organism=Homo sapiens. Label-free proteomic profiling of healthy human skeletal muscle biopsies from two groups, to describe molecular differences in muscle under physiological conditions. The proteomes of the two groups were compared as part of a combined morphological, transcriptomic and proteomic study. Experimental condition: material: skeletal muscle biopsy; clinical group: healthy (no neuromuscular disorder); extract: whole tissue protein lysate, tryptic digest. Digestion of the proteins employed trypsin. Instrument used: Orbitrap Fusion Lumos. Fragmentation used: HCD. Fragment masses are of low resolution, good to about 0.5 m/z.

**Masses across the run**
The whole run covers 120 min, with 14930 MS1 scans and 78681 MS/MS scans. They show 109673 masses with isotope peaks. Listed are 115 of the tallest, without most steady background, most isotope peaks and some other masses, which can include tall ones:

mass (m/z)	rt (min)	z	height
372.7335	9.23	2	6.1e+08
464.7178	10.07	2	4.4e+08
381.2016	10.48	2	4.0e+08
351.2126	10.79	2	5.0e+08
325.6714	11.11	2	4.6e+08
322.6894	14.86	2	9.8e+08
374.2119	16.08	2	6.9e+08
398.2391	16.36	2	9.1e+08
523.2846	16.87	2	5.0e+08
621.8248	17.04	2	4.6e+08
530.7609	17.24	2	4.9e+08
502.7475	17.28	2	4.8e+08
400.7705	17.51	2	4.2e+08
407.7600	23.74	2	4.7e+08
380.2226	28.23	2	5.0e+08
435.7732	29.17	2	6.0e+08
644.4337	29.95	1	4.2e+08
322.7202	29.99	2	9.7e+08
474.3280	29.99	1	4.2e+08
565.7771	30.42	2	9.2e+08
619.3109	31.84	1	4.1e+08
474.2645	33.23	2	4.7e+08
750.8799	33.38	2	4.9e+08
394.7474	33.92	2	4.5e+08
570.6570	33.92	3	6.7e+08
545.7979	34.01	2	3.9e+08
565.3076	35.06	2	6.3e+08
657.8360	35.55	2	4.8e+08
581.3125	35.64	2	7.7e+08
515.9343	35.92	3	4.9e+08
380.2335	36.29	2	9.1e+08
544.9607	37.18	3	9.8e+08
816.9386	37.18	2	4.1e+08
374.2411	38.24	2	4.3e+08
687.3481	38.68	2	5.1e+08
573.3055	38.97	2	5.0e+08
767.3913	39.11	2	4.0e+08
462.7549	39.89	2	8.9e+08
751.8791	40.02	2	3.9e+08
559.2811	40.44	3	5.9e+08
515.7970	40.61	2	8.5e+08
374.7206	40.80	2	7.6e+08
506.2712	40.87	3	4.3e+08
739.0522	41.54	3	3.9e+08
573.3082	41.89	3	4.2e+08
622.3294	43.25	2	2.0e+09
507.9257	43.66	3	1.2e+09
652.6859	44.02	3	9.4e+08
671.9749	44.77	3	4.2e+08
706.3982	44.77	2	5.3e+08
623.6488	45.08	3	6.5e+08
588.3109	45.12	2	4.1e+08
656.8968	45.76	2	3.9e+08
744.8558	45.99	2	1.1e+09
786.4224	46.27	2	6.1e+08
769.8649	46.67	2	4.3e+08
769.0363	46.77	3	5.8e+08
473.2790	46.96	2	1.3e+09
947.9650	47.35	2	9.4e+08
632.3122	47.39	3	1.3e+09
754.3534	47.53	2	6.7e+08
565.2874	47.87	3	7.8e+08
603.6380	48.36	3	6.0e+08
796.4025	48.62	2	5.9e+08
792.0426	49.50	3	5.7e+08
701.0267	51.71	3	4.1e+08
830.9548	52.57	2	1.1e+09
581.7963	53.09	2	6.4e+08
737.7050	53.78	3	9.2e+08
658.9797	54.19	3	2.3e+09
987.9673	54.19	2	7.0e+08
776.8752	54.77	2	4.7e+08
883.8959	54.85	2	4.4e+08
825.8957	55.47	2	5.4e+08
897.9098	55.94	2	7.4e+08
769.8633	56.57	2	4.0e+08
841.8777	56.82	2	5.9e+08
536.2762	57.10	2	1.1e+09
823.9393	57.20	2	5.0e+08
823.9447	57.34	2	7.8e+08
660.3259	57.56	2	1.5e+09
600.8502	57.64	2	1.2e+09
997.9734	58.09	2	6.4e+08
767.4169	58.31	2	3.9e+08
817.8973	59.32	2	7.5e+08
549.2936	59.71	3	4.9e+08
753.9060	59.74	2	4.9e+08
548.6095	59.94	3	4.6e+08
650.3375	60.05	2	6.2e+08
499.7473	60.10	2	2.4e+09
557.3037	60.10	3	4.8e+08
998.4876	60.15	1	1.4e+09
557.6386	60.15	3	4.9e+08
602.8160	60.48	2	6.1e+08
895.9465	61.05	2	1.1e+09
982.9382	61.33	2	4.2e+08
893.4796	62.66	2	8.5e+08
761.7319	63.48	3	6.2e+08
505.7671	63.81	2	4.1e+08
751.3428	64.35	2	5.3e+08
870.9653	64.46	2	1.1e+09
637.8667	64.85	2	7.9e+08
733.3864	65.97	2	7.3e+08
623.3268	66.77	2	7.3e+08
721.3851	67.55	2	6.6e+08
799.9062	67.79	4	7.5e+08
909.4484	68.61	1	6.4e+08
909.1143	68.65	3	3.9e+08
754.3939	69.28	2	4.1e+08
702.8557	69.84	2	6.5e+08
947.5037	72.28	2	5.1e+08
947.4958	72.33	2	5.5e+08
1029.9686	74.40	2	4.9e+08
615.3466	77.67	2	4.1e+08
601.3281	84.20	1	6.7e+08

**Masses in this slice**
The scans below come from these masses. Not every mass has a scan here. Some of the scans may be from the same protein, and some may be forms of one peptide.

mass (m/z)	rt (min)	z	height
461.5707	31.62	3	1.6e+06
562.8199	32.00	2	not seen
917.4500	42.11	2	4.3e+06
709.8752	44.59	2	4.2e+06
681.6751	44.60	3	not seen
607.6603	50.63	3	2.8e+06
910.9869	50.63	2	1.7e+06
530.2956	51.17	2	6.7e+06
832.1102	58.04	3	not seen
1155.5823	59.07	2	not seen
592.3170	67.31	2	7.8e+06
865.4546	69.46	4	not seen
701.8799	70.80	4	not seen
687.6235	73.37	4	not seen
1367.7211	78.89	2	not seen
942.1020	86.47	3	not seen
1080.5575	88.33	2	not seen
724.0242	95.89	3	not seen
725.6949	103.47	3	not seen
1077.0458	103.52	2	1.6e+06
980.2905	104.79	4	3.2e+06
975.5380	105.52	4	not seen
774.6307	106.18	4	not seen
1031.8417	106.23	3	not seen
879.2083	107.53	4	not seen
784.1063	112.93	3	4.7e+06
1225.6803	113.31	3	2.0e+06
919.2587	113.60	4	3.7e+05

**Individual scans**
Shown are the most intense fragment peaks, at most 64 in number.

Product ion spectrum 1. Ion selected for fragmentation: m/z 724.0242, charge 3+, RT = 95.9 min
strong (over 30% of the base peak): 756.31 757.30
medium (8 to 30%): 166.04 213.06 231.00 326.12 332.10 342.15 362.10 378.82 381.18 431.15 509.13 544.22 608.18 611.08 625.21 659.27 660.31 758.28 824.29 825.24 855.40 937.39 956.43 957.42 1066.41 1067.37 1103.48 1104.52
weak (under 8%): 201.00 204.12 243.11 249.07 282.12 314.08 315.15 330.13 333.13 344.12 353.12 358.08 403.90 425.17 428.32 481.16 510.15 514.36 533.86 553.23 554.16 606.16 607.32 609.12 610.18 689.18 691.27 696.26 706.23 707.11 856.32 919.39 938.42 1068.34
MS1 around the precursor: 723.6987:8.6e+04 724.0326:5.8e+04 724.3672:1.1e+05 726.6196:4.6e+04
Top hit: VM(ox)DFVTDLEFTVPDLVQGK as its M+1 isotope [0.65]
From: Titin (TTN, Q8WZ42), if the peptide is right
Matched peaks:
204.12,y2+
314.08,y3-H2O+
330.13,y6++
332.10,y3+
344.12,b3-H2O+
362.10,b3+
378.82,y7++
428.32,y8++
431.15,y4+
481.16,a4+
509.13,b4+
510.15,b4+ isotope
533.86,b9++
544.22,y5+
607.32,b10++
608.18,b5+
659.27,y6+
691.27,b6-H2O+
756.31,y7+
757.30,y7+ isotope
824.29,b7+
825.24,b7+ isotope
855.40,y8+
856.32,y8+ isotope
937.39,b8+
956.43,y9+
957.42,y9+ isotope
1066.41,b9+
1103.48,y10+

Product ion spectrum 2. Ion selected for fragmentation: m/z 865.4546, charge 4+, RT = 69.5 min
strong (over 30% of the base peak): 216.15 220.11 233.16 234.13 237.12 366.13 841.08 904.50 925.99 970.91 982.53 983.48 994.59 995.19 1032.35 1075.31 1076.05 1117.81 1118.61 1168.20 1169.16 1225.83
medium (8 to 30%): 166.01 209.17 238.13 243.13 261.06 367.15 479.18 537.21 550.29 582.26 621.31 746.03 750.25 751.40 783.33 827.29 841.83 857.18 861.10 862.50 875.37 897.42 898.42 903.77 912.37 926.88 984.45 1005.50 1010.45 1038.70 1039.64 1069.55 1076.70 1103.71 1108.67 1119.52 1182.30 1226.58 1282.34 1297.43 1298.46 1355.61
Top hit: VHELAAEFISKPQNLEILEGEKAEFVCSISK [0.99]
From: Titin (TTN, Q8WZ42)
Matched peaks:
209.17,a2+
216.15,y2-H2O+
234.13,y2+
237.12,b2+
366.13,b3+
367.15,b3+ isotope
479.18,b4+
537.21,y5+
550.29,b5+
621.31,b6+
750.25,b7+
751.40,b7+ isotope
783.33,y7+
827.29,y15++
861.10,p-H2O++++
897.42,b8+
898.42,b8+ isotope
903.77,b16++ or y24+++
912.37,y8+
970.91,y26+++
982.53,a9+
983.48,y9+
984.45,y9+ isotope
994.59,y27+++
1005.50,y18++
1010.45,b9+
1076.05,b29+++
1108.67,y20-H2O++
1117.81,y20++
1355.61,y24++

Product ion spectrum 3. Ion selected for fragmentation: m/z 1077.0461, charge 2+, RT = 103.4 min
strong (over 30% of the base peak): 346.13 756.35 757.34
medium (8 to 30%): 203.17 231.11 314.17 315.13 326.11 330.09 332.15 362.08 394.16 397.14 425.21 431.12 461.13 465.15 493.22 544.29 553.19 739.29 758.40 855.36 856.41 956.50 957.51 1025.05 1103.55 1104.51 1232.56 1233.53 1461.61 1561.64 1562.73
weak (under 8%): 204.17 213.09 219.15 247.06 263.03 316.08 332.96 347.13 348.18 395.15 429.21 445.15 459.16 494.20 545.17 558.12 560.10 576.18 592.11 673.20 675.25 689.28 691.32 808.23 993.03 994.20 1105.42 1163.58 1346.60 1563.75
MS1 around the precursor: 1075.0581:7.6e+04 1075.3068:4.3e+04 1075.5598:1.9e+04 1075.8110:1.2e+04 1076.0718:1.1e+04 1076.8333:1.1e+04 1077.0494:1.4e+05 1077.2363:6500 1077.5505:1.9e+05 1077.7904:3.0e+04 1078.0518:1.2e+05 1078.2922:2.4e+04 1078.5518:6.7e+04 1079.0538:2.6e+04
Top hit: VMDFVTDLEFTVPDLVQGK [0.99]
From: Titin (TTN, Q8WZ42)
Matched peaks:
203.17,a2+
213.09,b2-H2O+
231.11,b2+
314.17,y3-H2O+
315.13,y3-NH3+
332.15,y3+
346.13,b3+
431.12,y4+
465.15,a4+
493.22,b4+
494.20,b4+ isotope
544.29,y5+
545.17,y5+ isotope
592.11,b5+
675.25,b6-H2O+
739.29,y7-NH3+
756.35,y7+
757.34,y7+ isotope
808.23,b7+
855.36,y8+
956.50,y9+
957.51,y9+ isotope
1103.55,y10+
1232.56,y11+
1561.64,y14+

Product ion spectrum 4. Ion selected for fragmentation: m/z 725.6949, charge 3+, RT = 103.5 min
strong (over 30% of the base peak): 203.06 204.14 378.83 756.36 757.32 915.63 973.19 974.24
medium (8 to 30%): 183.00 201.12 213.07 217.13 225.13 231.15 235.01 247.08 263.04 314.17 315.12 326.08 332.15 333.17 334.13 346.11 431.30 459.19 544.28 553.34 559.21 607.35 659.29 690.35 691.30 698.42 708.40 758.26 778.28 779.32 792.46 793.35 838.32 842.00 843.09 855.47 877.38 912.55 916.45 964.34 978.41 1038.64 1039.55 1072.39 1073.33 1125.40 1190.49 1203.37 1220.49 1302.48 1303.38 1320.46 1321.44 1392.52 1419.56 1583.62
Against scan 3, this peptide measures about 21.99 Da heavier. The peaks in common include that scan's b2+, b3+, y3+, y4+, y5+, y7+ and y8+. Shifted by that mass: scan 3's y14+ to 1583.62.
Top hit: VMDFVTDLEFTVPDLVQGK with a sodium ion in place of a proton (+21.982 Da) (unlocalised) [0.90]
From: Titin (TTN, Q8WZ42)
Matched peaks:
203.06,a2+
213.07,b2-H2O+
231.15,b2+
314.17,y3-H2O+
315.12,y3-NH3+
332.15,y3+
346.11,b3+
378.83,y7++
431.30,y4+
544.28,y5+
659.29,y6+
756.36,y7+
757.32,y7+ isotope
792.46,y14++
842.00,y15++
855.47,y8+
915.63,y16++
973.19,y17++
1038.64,y18++
1072.39,b9+
1073.33,b9+ isotope
1302.48,b11-H2O+
1303.38,b11-H2O+ isotope
1320.46,b11+
1321.44,b11+ isotope
1419.56,b12+
1583.62,y14+

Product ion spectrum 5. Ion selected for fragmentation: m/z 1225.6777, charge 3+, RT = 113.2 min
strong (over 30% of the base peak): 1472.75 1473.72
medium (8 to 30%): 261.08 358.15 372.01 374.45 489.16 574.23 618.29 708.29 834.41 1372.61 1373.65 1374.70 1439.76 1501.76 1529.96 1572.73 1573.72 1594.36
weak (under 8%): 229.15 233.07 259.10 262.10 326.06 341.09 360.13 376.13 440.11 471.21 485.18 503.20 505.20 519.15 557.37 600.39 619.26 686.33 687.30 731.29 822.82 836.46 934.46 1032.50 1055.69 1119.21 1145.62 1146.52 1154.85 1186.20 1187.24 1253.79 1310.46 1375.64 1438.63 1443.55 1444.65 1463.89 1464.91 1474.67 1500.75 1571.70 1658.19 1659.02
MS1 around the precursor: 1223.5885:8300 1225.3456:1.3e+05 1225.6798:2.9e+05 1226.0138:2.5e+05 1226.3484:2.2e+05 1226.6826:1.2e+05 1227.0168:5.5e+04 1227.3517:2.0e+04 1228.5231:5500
Top hit: LFVEEIPVEIIRPPQ(deam)DILEAPGADVVFLAELNK [0.50] / LFVEEIPVEIIRPPQDILEAPGADVVFLAELNK as its M+1 isotope [0.25]
From: Titin (TTN, Q8WZ42), if the peptide is right
Matched peaks under the best match:
233.07,a2+
261.08,y2+ or b2+
360.13,b3+
471.21,b4-H2O+
485.18,y4-H2O+
489.16,b4+
503.20,y4+
574.23,y5+
618.29,b5+
731.29,b6+
834.41,y7+
1032.50,y9+
1119.21,y21++
1253.79,y23++
1372.61,y13+
1373.65,y13+ isotope
1438.63,b12+
1463.89,y27-H2O++
1472.75,y27++
1572.73,y15+
1573.72,y15+ isotope
1594.36,y29++

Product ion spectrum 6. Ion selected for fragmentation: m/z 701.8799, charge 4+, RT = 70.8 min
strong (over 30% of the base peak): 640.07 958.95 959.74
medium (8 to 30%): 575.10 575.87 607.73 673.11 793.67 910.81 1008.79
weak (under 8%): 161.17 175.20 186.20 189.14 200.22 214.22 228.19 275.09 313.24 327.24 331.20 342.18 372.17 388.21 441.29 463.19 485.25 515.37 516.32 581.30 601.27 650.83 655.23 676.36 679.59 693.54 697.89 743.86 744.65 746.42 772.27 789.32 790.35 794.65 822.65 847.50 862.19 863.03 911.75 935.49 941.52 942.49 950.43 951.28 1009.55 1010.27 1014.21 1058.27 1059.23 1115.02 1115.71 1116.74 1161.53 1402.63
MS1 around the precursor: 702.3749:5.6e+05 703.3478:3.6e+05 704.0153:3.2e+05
Top hit: TSC(cam)NLNVVPPHVEFLRPLTDLQVR [0.99]
From: Titin (TTN, Q8WZ42)
Matched peaks:
161.17,a2+
189.14,b2+
331.20,b3-H2O+
463.19,b4+
515.37,y4+
516.32,y4+ isotope
575.10,y14+++
607.73,y15+++
640.07,y16+++
650.83,b12-H2O++
673.11,y17+++ or b6-NH3+
679.59,y11++
772.27,b7-NH3+
789.32,b7+
790.35,b7+ isotope
793.67,y13++
862.19,y14++
910.81,y15++
941.52,y8+
958.95,y16++
1008.79,y17++
1058.27,y18++

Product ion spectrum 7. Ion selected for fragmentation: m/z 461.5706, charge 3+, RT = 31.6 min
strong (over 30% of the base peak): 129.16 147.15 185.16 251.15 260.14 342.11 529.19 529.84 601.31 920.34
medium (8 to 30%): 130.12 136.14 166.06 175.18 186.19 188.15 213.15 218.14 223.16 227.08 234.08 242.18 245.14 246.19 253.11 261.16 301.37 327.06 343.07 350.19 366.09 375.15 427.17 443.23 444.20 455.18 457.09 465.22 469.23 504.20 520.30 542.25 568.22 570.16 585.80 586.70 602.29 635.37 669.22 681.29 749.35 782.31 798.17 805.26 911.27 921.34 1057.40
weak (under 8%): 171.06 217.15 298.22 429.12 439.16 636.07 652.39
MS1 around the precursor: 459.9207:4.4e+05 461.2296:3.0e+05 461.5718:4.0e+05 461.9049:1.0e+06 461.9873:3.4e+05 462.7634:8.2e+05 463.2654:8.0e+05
Top hit: LVIHDCTPEDIK [0.99]
From: Titin (TTN, Q8WZ42)
Matched peaks:
129.16,y1-H2O+
147.15,y1+
185.16,a2+
188.15,y3++
213.15,b2+
242.18,y2-H2O+
260.14,y2+
298.22,a3+
301.37,y5++
375.15,y3+
504.20,y4+
529.19,y9++
585.80,y10++
601.31,y5+
602.29,y5+ isotope
635.37,y11++
681.29,b6+
782.31,b7+
805.26,y7+
920.34,y8+
921.34,y8+ isotope
1057.40,y9+

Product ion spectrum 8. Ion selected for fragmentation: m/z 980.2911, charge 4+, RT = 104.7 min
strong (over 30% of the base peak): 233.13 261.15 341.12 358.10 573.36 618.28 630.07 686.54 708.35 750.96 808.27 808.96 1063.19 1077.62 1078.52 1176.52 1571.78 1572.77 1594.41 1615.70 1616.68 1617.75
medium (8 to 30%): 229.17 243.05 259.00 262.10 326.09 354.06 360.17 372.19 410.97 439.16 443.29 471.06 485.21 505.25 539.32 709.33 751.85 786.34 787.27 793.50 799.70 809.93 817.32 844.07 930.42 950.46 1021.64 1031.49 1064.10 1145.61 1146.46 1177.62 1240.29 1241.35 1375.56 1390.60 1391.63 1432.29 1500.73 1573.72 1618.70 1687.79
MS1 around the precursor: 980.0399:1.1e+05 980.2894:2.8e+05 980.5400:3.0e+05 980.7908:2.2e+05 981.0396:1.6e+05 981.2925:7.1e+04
Top hit: LFVEEIPVEIIRPPQDILEAPGADVVFLAELNKDK as its M+1 isotope [0.35]
From: Titin (TTN, Q8WZ42), if the peptide is right
Matched peaks:
233.13,a2+
243.05,b2-H2O+
261.15,b2+
262.10,y2+
360.17,b3+
372.19,y3-H2O+
539.32,y9++
618.28,b5+
817.32,y7+ or b14++
844.07,y16++
930.42,y8+
1021.64,y19++
1063.19,y29+++
1077.62,y9+
1078.52,y9+ isotope
1176.52,y10+
1177.62,y10+ isotope
1240.29,y23++
1390.60,y12+
1500.73,y14-H2O+
1615.70,y15+
1616.68,y15+ isotope

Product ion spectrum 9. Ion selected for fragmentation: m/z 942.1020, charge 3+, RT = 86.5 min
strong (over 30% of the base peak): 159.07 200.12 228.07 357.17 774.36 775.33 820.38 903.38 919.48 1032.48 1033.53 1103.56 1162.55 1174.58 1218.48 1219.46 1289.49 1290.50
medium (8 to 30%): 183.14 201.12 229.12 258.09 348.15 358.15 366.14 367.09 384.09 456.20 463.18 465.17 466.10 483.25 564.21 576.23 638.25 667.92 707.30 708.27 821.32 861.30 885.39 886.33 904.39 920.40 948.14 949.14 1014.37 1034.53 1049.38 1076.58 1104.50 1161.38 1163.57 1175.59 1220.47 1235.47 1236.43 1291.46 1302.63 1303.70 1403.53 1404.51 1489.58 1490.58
Top hit: NLEVTETFDGEVSLAWEEPLTDGGSK as its M+1 isotope [0.50]
From: Titin (TTN, Q8WZ42), if the peptide is right
Matched peaks:
159.07,W immonium
200.12,a2+
228.07,b2+
348.15,y4+
357.17,b3+
358.15,b3+ isotope
456.20,b4+
463.18,y5+
564.21,y6+
667.92,b12++
774.36,y8+
775.33,y8+ isotope
885.39,y9-H2O+
903.38,y9+
904.39,y9+ isotope
1014.37,y10-H2O+
1032.48,y10+
1033.53,y10+ isotope
1049.38,b9+
1218.48,y11+
1219.46,y11+ isotope
1235.47,b11+
1289.49,y12+
1290.50,y12+ isotope
1489.58,y14+
1490.58,y14+ isotope

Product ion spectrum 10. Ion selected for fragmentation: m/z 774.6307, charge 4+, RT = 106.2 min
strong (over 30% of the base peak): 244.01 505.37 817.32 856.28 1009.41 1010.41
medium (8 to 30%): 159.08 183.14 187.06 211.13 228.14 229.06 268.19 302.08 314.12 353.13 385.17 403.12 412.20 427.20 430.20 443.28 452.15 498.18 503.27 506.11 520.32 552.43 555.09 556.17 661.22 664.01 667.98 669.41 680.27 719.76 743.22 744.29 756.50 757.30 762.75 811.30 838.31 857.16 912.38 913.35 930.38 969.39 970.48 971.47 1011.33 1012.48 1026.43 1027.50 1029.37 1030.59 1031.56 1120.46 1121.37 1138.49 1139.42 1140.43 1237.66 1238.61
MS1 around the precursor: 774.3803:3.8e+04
Top hit: AGVSDPSEILGPLTADDAFVEPTMDLSAFK as its M+2 isotope [0.90]
From: Titin (TTN, Q8WZ42)
Matched peaks:
183.14,y3++
228.14,b3+
430.20,b5+
452.15,y4+
505.37,y9++
680.27,y6+
743.22,b8+
744.29,b8+ isotope
811.30,y7+
838.31,b9-H2O+
856.28,b9+
857.16,b9+ isotope
912.38,y8+
969.39,b10+
970.48,b10+ isotope
1009.41,y9+
1010.41,y9+ isotope
1026.43,b11+
1027.50,b11+ isotope
1120.46,y10-H2O+
1138.49,y10+
1139.42,y10+ isotope
1237.66,y11+
1238.61,y11+ isotope

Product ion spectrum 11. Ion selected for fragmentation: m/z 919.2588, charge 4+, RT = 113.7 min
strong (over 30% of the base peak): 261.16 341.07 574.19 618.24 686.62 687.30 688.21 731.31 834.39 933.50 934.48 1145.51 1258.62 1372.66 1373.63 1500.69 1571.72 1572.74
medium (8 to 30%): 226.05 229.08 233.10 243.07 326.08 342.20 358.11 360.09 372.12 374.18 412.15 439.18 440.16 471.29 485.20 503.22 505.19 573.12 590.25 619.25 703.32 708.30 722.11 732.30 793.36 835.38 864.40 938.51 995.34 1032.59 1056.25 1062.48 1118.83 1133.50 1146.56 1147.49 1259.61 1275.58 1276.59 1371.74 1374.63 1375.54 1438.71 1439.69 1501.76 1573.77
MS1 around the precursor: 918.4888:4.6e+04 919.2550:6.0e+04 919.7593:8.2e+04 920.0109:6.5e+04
Top hit: LFVEEIPVEIIRPPQDILEAPGADVVFLAELNK [0.99]
From: Titin (TTN, Q8WZ42)
Matched peaks:
233.10,a2+
243.07,b2-H2O+ or y2-H2O+
261.16,y2+ or b2+
360.09,b3+
374.18,y3+
485.20,y4-H2O+
503.22,y4+
574.19,y5+
590.25,a5+
618.24,b5+
619.25,b5+ isotope
687.30,y6+
688.21,y6+ isotope
703.32,a6+
731.31,b6+
732.30,b6+ isotope
834.39,y7+
835.38,y7+ isotope
933.50,y8+
934.48,y8+ isotope
938.51,b16++
995.34,b17++
1032.59,y9+
1118.83,y21++
1147.49,y10+
1258.62,y12-NH3+
1259.61,y12-NH3+ isotope
1275.58,y12+
1276.59,y12+ isotope
1371.74,b25++
1372.66,y13+
1373.63,y13+ isotope
1438.71,b12+
1439.69,b12+ isotope
1572.74,y15+
1573.77,y15+ isotope

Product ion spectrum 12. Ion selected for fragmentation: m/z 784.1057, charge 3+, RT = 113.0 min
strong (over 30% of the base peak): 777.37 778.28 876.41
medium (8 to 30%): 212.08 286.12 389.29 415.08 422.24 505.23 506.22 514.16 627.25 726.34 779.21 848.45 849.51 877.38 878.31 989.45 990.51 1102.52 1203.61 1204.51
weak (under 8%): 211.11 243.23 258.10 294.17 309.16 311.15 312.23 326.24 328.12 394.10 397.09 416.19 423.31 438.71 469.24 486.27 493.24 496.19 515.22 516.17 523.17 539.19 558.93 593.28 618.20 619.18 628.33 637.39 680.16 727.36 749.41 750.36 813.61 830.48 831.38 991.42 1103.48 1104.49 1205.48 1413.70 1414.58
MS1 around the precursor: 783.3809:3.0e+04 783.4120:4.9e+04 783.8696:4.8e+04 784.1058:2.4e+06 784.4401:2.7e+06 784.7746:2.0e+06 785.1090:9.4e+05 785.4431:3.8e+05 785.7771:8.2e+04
Top hit: DGLEVIVPNPITILVPSTGYPR [0.99]
From: Titin (TTN, Q8WZ42)
Matched peaks:
258.10,a3+
286.12,b3+
389.29,y7++
397.09,b4-H2O+
415.08,b4+
416.19,b4+ isotope
438.71,y8++
496.19,b5-H2O+
514.16,b5+
515.22,b5+ isotope
593.28,y5+
627.25,b6+
628.33,b6+ isotope
680.16,y6+
726.34,b7+
777.37,y7+
778.28,y7+ isotope
876.41,y8+
877.38,y8+ isotope
989.45,y9+
1102.52,y10+
1103.48,y10+ isotope
1203.61,y11+
1204.51,y11+ isotope
1413.70,y13+
1414.58,y13+ isotope

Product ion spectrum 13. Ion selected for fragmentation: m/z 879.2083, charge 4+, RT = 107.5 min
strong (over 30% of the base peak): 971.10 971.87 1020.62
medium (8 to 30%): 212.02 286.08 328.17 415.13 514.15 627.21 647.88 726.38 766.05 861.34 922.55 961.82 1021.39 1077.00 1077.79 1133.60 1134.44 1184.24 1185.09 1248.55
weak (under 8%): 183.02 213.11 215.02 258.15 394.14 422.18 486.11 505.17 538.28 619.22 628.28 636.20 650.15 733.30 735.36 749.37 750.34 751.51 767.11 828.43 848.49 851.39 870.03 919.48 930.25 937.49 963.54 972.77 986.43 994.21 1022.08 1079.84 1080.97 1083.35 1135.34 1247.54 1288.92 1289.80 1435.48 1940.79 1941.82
Against scan 12, this peptide measures about 1163.51 Da heavier. Shared peaks include scan 12's b3+, b4+, b5+, b6+ and b7+. Moved by the same mass, divided by the ion's charge: scan 12's y7+ to 1940.79 (y17+ here), y7++ to 971.10 (y17++ here), y8++ to 1020.62 (y18++ here).
Top hit: DGLEVIVPNPITILVPSTGYPRPTATWC(cam)FGDK [0.90]
From: Titin (TTN, Q8WZ42)
Matched peaks:
258.15,a3+
286.08,b3+
415.13,b4+
514.15,b5+
627.21,b6+
628.28,b6+ isotope
647.88,y17+++
726.38,b7+
828.43,y14++
919.48,b9-H2O+
922.55,y16++
937.49,b9+
961.82,y17-H2O++
971.10,y17++
1020.62,y18++
1077.00,y19++
1133.60,y20++ or y31+++
1184.24,y21++
1248.55,b12+
1940.79,y17+
1941.82,y17+ isotope

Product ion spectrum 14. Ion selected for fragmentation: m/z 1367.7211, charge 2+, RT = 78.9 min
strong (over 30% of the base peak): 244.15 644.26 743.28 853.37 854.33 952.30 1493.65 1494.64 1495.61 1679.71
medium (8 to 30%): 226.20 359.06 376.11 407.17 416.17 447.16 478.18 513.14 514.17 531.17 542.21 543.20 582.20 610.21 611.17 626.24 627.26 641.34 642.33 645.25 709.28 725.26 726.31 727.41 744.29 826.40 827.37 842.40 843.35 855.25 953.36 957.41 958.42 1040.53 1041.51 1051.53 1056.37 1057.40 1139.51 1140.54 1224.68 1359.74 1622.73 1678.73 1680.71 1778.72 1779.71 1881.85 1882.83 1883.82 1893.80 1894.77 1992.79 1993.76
Top hit: TADQDLVVDVGKPLTMVVPYDAYPK [0.90]
From: Titin (TTN, Q8WZ42)
Matched peaks:
226.20,y2-H2O+
244.15,y2+
407.17,y3+
416.17,b4+
478.18,y4+
513.14,b5-H2O+
531.17,b5+
626.24,b6-H2O+
644.26,b6+
645.25,b6+ isotope
725.26,b7-H2O+
743.28,b7+
744.29,b7+ isotope
842.40,b8+
843.35,b8+ isotope
853.37,y7+
854.33,y7+ isotope
952.30,y8+
953.36,y8+ isotope
957.41,b9+
958.42,b9+ isotope
1051.53,y9+
1056.37,b10+
1057.40,b10+ isotope
1493.65,y13+
1678.73,y15+
1881.85,b18+

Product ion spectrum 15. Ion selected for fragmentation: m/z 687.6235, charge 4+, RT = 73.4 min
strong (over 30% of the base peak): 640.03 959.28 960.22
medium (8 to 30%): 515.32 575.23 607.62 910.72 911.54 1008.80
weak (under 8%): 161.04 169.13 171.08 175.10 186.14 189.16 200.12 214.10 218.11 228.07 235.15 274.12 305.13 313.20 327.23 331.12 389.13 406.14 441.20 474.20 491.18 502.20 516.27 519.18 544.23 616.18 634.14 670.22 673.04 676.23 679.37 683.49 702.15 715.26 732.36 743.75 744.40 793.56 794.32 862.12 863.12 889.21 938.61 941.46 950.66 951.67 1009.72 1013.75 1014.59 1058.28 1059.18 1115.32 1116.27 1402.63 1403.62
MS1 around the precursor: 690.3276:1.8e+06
Compared with scan 6, this peptide measures about 57.03 Da lighter. The peaks in common include that scan's y14++, y14+++, y15++, y15+++, y16++, y16+++, y17++ and y18++. Shifted by that mass: scan 6's b4+ to 406.14, b7+ to 732.36.
Top hit: TSCNLNVVPPHVEFLRPLTDLQVR [0.99]
From: Titin (TTN, Q8WZ42)
Matched peaks:
161.04,a2+
171.08,b2-H2O+
175.10,y1+
189.16,b2+
406.14,b4+
502.20,b5-NH3+
515.32,y4+
516.27,y4+ isotope
519.18,b5+
575.23,y14+++
607.62,y15+++
640.03,y16+++
679.37,y11++
715.26,b7-NH3+
732.36,b7+
793.56,y13++
862.12,y14++
910.72,y15++
941.46,y8+
959.28,y16++
1008.80,y17++
1058.28,y18++
1115.32,y19++

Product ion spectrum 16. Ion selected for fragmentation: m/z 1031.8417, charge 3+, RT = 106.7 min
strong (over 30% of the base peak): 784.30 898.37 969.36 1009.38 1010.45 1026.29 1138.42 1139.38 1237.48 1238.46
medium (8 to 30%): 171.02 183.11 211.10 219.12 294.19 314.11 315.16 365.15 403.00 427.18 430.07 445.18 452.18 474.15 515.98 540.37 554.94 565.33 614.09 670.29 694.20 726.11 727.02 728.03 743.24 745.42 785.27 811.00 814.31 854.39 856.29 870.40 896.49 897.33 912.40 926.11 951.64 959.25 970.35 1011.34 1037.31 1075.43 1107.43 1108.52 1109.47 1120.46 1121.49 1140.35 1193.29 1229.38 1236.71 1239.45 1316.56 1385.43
Top hit: AGVSDPSEILGPLTADDAFVEPTMDLSAFK [0.99]
From: Titin (TTN, Q8WZ42)
Matched peaks:
183.11,y3++
294.19,y2+
365.15,y3+
430.07,b5+
452.18,y4+
565.33,y5+
614.09,b7+
743.24,b8+
811.00,b17-H2O++
856.29,b9+
912.40,y8+
969.36,b10+
970.35,b10+ isotope
1009.38,y9+
1010.45,y9+ isotope
1120.46,y10-H2O+
1121.49,y10-H2O+ isotope
1138.42,y10+
1139.38,y10+ isotope
1237.48,y11+
1238.46,y11+ isotope

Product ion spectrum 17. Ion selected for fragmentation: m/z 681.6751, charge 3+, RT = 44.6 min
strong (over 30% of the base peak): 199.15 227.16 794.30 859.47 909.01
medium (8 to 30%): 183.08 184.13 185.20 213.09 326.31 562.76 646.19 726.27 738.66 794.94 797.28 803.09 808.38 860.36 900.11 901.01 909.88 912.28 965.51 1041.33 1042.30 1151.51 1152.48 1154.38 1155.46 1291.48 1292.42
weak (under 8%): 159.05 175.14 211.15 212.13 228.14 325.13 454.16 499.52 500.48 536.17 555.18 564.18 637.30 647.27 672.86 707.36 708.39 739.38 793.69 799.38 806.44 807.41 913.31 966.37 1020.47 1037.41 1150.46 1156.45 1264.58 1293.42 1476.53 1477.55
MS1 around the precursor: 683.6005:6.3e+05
Top hit: ILVIQNAHLEDAGNYNCR [0.99]
From: Titin (TTN, Q8WZ42)
Matched peaks:
175.14,y1+
199.15,a2+
227.16,b2+
326.31,b3+
555.18,y4+
637.30,y11-H2O++
646.19,y11++
672.86,y12-H2O++
726.27,y6+
738.66,y13++
794.30,y14-H2O++ or y14-NH3++
797.28,y7+
803.09,y14++
859.47,y15++
909.01,y16++
912.28,y8+
913.31,y8+ isotope
965.51,y17++
1041.33,y9+
1042.30,y9+ isotope
1154.38,y10+
1155.46,y10+ isotope
1291.48,y11+
1292.42,y11+ isotope
1476.53,y13+
1477.55,y13+ isotope

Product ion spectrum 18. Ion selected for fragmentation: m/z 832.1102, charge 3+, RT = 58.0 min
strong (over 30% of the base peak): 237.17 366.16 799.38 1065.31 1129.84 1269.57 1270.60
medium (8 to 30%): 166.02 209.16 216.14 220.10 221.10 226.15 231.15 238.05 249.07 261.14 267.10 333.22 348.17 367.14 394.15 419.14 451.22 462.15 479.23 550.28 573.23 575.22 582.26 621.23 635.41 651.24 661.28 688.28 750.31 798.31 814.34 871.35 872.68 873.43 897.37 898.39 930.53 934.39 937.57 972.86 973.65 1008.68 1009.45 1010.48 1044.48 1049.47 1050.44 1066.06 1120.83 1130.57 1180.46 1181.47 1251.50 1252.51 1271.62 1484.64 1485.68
Relative to scan 2, the neutral mass is about 964.48 Da lighter. Recurring here: that scan's b2+, b3+, b4+, b5+, b6+, b7+, b8+ and b9+. Shifted by that mass, divided by the ion's charge: that scan's y20++ to 635.41 (y11++ here).
Top hit: VHELAAEFISKPQNLEILEGEK [0.99]
From: Titin (TTN, Q8WZ42)
Matched peaks:
209.16,a2+
237.17,b2+
333.22,y3+
348.17,b3-H2O+
366.16,b3+
367.14,b3+ isotope
451.22,a4+
462.15,y4+
479.23,b4+
550.28,b5+
575.22,y5+
621.23,b6+
635.41,y11++
688.28,y6+
750.31,b7+
799.38,y14++ or y21+++
897.37,b8+
898.39,b8+ isotope
930.53,y8+
937.57,y16++
972.86,y17++
1008.68,y18++
1010.48,b9+
1044.48,y9+
1065.31,y19++
1129.84,y20++
1269.57,y11+
1270.60,y11+ isotope
1484.64,y13+
1485.68,y13+ isotope

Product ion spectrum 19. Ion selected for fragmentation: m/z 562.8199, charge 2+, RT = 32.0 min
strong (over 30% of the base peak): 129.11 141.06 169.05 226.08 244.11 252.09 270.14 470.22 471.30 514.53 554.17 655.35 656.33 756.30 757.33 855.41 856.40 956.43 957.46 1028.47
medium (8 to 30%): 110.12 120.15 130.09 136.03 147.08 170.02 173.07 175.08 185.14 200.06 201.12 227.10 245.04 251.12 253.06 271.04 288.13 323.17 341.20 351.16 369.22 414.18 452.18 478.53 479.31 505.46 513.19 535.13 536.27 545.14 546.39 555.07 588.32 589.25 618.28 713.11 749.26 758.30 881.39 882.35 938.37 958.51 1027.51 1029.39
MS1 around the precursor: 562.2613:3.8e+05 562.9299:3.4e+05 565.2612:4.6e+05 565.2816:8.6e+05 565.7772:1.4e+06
Top hit: PATVTGKPEPK [0.99]
From: Titin (TTN, Q8WZ42)
Matched peaks:
129.11,y1-H2O+
141.06,a2+
147.08,y1+
169.05,b2+
226.08,y2-H2O+
244.11,y2+
252.09,b3-H2O+
270.14,b3+
341.20,a4+
351.16,b4-H2O+
369.22,b4+
452.18,b5-H2O+ or y4-H2O+
470.22,y4+ or b5+
514.53,y10++
655.35,y6+
756.30,y7+
855.41,y8+
881.39,b9+
956.43,y9+
1027.51,y10+

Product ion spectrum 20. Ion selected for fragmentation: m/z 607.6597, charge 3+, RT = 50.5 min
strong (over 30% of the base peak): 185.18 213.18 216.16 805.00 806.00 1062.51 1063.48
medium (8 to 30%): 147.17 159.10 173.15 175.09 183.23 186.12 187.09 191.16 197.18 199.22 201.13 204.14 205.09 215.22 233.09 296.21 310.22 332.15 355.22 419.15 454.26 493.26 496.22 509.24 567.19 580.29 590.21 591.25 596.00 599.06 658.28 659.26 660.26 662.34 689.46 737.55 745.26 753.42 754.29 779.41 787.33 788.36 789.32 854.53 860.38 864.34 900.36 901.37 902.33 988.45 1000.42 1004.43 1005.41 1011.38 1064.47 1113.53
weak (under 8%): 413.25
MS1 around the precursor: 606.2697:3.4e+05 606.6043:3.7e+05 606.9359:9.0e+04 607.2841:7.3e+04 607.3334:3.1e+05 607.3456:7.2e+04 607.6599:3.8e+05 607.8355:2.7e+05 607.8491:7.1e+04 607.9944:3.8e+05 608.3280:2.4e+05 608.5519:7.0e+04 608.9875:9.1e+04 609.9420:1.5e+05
Top hit: LVCEVSKPGAEVIWYK [0.99]
From: Titin (TTN, Q8WZ42)
Matched peaks:
147.17,y1+
159.10,W immonium
185.18,a2+
213.18,b2+
310.22,y2+
496.22,y3+
596.00,y10++
753.42,y13++
805.00,y14++
854.53,y15++
1062.51,y9+
1063.48,y9+ isotope
1113.53,b11+

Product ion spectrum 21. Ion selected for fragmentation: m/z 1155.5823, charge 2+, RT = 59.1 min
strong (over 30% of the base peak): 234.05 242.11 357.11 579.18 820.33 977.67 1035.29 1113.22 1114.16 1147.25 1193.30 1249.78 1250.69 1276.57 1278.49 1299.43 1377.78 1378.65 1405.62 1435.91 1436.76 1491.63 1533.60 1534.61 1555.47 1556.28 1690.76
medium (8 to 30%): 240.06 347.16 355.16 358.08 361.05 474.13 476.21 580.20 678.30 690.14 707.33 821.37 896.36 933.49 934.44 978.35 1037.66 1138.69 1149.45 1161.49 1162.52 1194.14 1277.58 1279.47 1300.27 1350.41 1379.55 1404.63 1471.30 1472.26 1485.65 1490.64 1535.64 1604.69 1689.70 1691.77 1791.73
Top hit: LQDYTGVEKDEVILQCEISK [0.99]
From: Titin (TTN, Q8WZ42)
Matched peaks:
234.05,y2+
242.11,b2+
347.16,y3+
357.11,b3+
358.08,b3+ isotope
476.21,y4+
579.18,y5+
580.20,y5+ isotope
678.30,b6+
690.14,y6-NH3+
707.33,y6+
820.33,y7+
821.37,y7+ isotope
896.36,y16++
933.49,y8+
934.44,y8+ isotope
977.67,y17++
1035.29,y18++
1149.45,b10+
1161.49,y10+
1276.57,y11+
1277.58,y11+ isotope
1278.49,b11+
1279.47,b11+ isotope
1404.63,y12+
1490.64,b13+
1533.60,y13+
1689.70,y15+

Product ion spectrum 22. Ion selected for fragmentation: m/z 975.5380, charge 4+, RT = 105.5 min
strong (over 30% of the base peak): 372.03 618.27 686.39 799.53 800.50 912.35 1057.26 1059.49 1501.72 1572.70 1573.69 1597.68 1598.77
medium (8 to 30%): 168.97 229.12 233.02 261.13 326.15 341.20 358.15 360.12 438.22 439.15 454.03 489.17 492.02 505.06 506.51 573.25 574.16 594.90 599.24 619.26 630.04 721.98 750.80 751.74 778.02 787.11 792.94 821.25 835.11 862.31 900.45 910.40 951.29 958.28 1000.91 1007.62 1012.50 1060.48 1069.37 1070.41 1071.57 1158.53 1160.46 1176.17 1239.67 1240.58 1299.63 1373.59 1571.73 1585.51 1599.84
Top hit: no peptide assigned

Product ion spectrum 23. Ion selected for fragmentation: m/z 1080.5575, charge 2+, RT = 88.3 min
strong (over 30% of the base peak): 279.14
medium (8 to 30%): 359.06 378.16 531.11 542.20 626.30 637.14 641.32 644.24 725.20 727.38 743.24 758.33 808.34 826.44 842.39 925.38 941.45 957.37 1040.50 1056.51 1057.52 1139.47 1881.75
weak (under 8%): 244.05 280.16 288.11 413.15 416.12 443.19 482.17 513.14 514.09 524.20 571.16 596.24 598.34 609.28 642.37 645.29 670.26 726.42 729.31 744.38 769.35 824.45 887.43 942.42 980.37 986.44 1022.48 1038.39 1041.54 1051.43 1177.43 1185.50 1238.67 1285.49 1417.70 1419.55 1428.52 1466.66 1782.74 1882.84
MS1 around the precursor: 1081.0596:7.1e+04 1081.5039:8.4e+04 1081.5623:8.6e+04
Relative to scan 14, the neutral mass is about 574.33 Da lighter. The peaks in common include scan 14's b4+, b5+, b6+, b7+, b8+, b9+ and b10+. Shifted by that mass: scan 14's y7+ to 279.14 (y2+ here), y8+ to 378.16 (y3+ here).
Top hit: TADQDLVVDVGKPLTMVVPY [0.90]
From: Titin (TTN, Q8WZ42)
Matched peaks:
279.14,y2+
288.11,b3+
378.16,y3+
416.12,b4+
513.14,b5-H2O+
531.11,b5+
626.30,b6-H2O+
644.24,b6+
645.29,b6+ isotope
725.20,b7-H2O+
743.24,b7+
744.38,b7+ isotope
824.45,b8-H2O+
842.39,b8+
941.45,b18++
957.37,b9+
1038.39,b10-H2O+
1056.51,b10+
1417.70,y13+
1782.74,b17+

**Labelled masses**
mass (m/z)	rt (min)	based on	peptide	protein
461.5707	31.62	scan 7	LVIHDCTPEDIK	TTN
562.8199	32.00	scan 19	PATVTGKPEPK	TTN
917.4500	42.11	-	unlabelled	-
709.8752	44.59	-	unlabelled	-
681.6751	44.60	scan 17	ILVIQNAHLEDAGNYNCR	TTN
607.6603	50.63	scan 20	LVCEVSKPGAEVIWYK	TTN
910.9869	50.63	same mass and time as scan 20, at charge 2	LVCEVSKPGAEVIWYK	TTN
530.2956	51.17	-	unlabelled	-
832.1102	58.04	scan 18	VHELAAEFISKPQNLEILEGEK	TTN
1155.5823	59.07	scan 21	LQDYTGVEKDEVILQCEISK	TTN
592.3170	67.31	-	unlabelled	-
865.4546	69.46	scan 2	VHELAAEFISKPQNLEILEGEKAEFVCSISK	TTN
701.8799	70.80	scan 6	TSC(cam)NLNVVPPHVEFLRPLTDLQVR	TTN
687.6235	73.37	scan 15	TSCNLNVVPPHVEFLRPLTDLQVR	TTN
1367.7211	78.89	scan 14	TADQDLVVDVGKPLTMVVPYDAYPK	TTN
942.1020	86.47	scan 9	NLEVTETFDGEVSLAWEEPLTDGGSK as its M+1 isotope (only a guess)	TTN, if the peptide is right
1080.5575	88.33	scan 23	TADQDLVVDVGKPLTMVVPY	TTN
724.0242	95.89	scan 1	VM(ox)DFVTDLEFTVPDLVQGK as its M+1 isotope (uncertain)	TTN, if the peptide is right
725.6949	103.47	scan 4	VMDFVTDLEFTVPDLVQGK + a sodium ion in place of a proton (+21.982 Da) (site open)	TTN
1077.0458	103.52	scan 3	VMDFVTDLEFTVPDLVQGK	TTN
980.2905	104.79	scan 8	LFVEEIPVEIIRPPQDILEAPGADVVFLAELNKDK as its M+1 isotope (only a guess)	TTN, if the peptide is right
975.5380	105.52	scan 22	unlabelled	-
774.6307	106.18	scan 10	AGVSDPSEILGPLTADDAFVEPTMDLSAFK as its M+2 isotope	TTN
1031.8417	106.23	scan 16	AGVSDPSEILGPLTADDAFVEPTMDLSAFK	TTN
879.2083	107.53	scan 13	DGLEVIVPNPITILVPSTGYPRPTATWC(cam)FGDK	TTN
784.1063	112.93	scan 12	DGLEVIVPNPITILVPSTGYPR	TTN
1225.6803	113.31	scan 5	LFVEEIPVEIIRPPQ(deam)DILEAPGADVVFLAELNK (only a guess)	TTN, if the peptide is right
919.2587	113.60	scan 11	LFVEEIPVEIIRPPQDILEAPGADVVFLAELNK	TTN

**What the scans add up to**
- Scans 2, 3, 4, 6, 7, 10, 11, 12, 13, 14, 15, 16, 17, 18, 19, 20, 21 and 23: 15 peptides of Titin (TTN, Q8WZ42). These scans cover residues 12951-12970, 13268-13279, 13290-13313, 13409-13424, 13445-13462, 13474-13504, 13832-13864, 13931-13955, 14299-14360, 14464-14482 and 14638-14648 of its 34350 residues. Scans 1, 5, 8 and 9 may belong here too.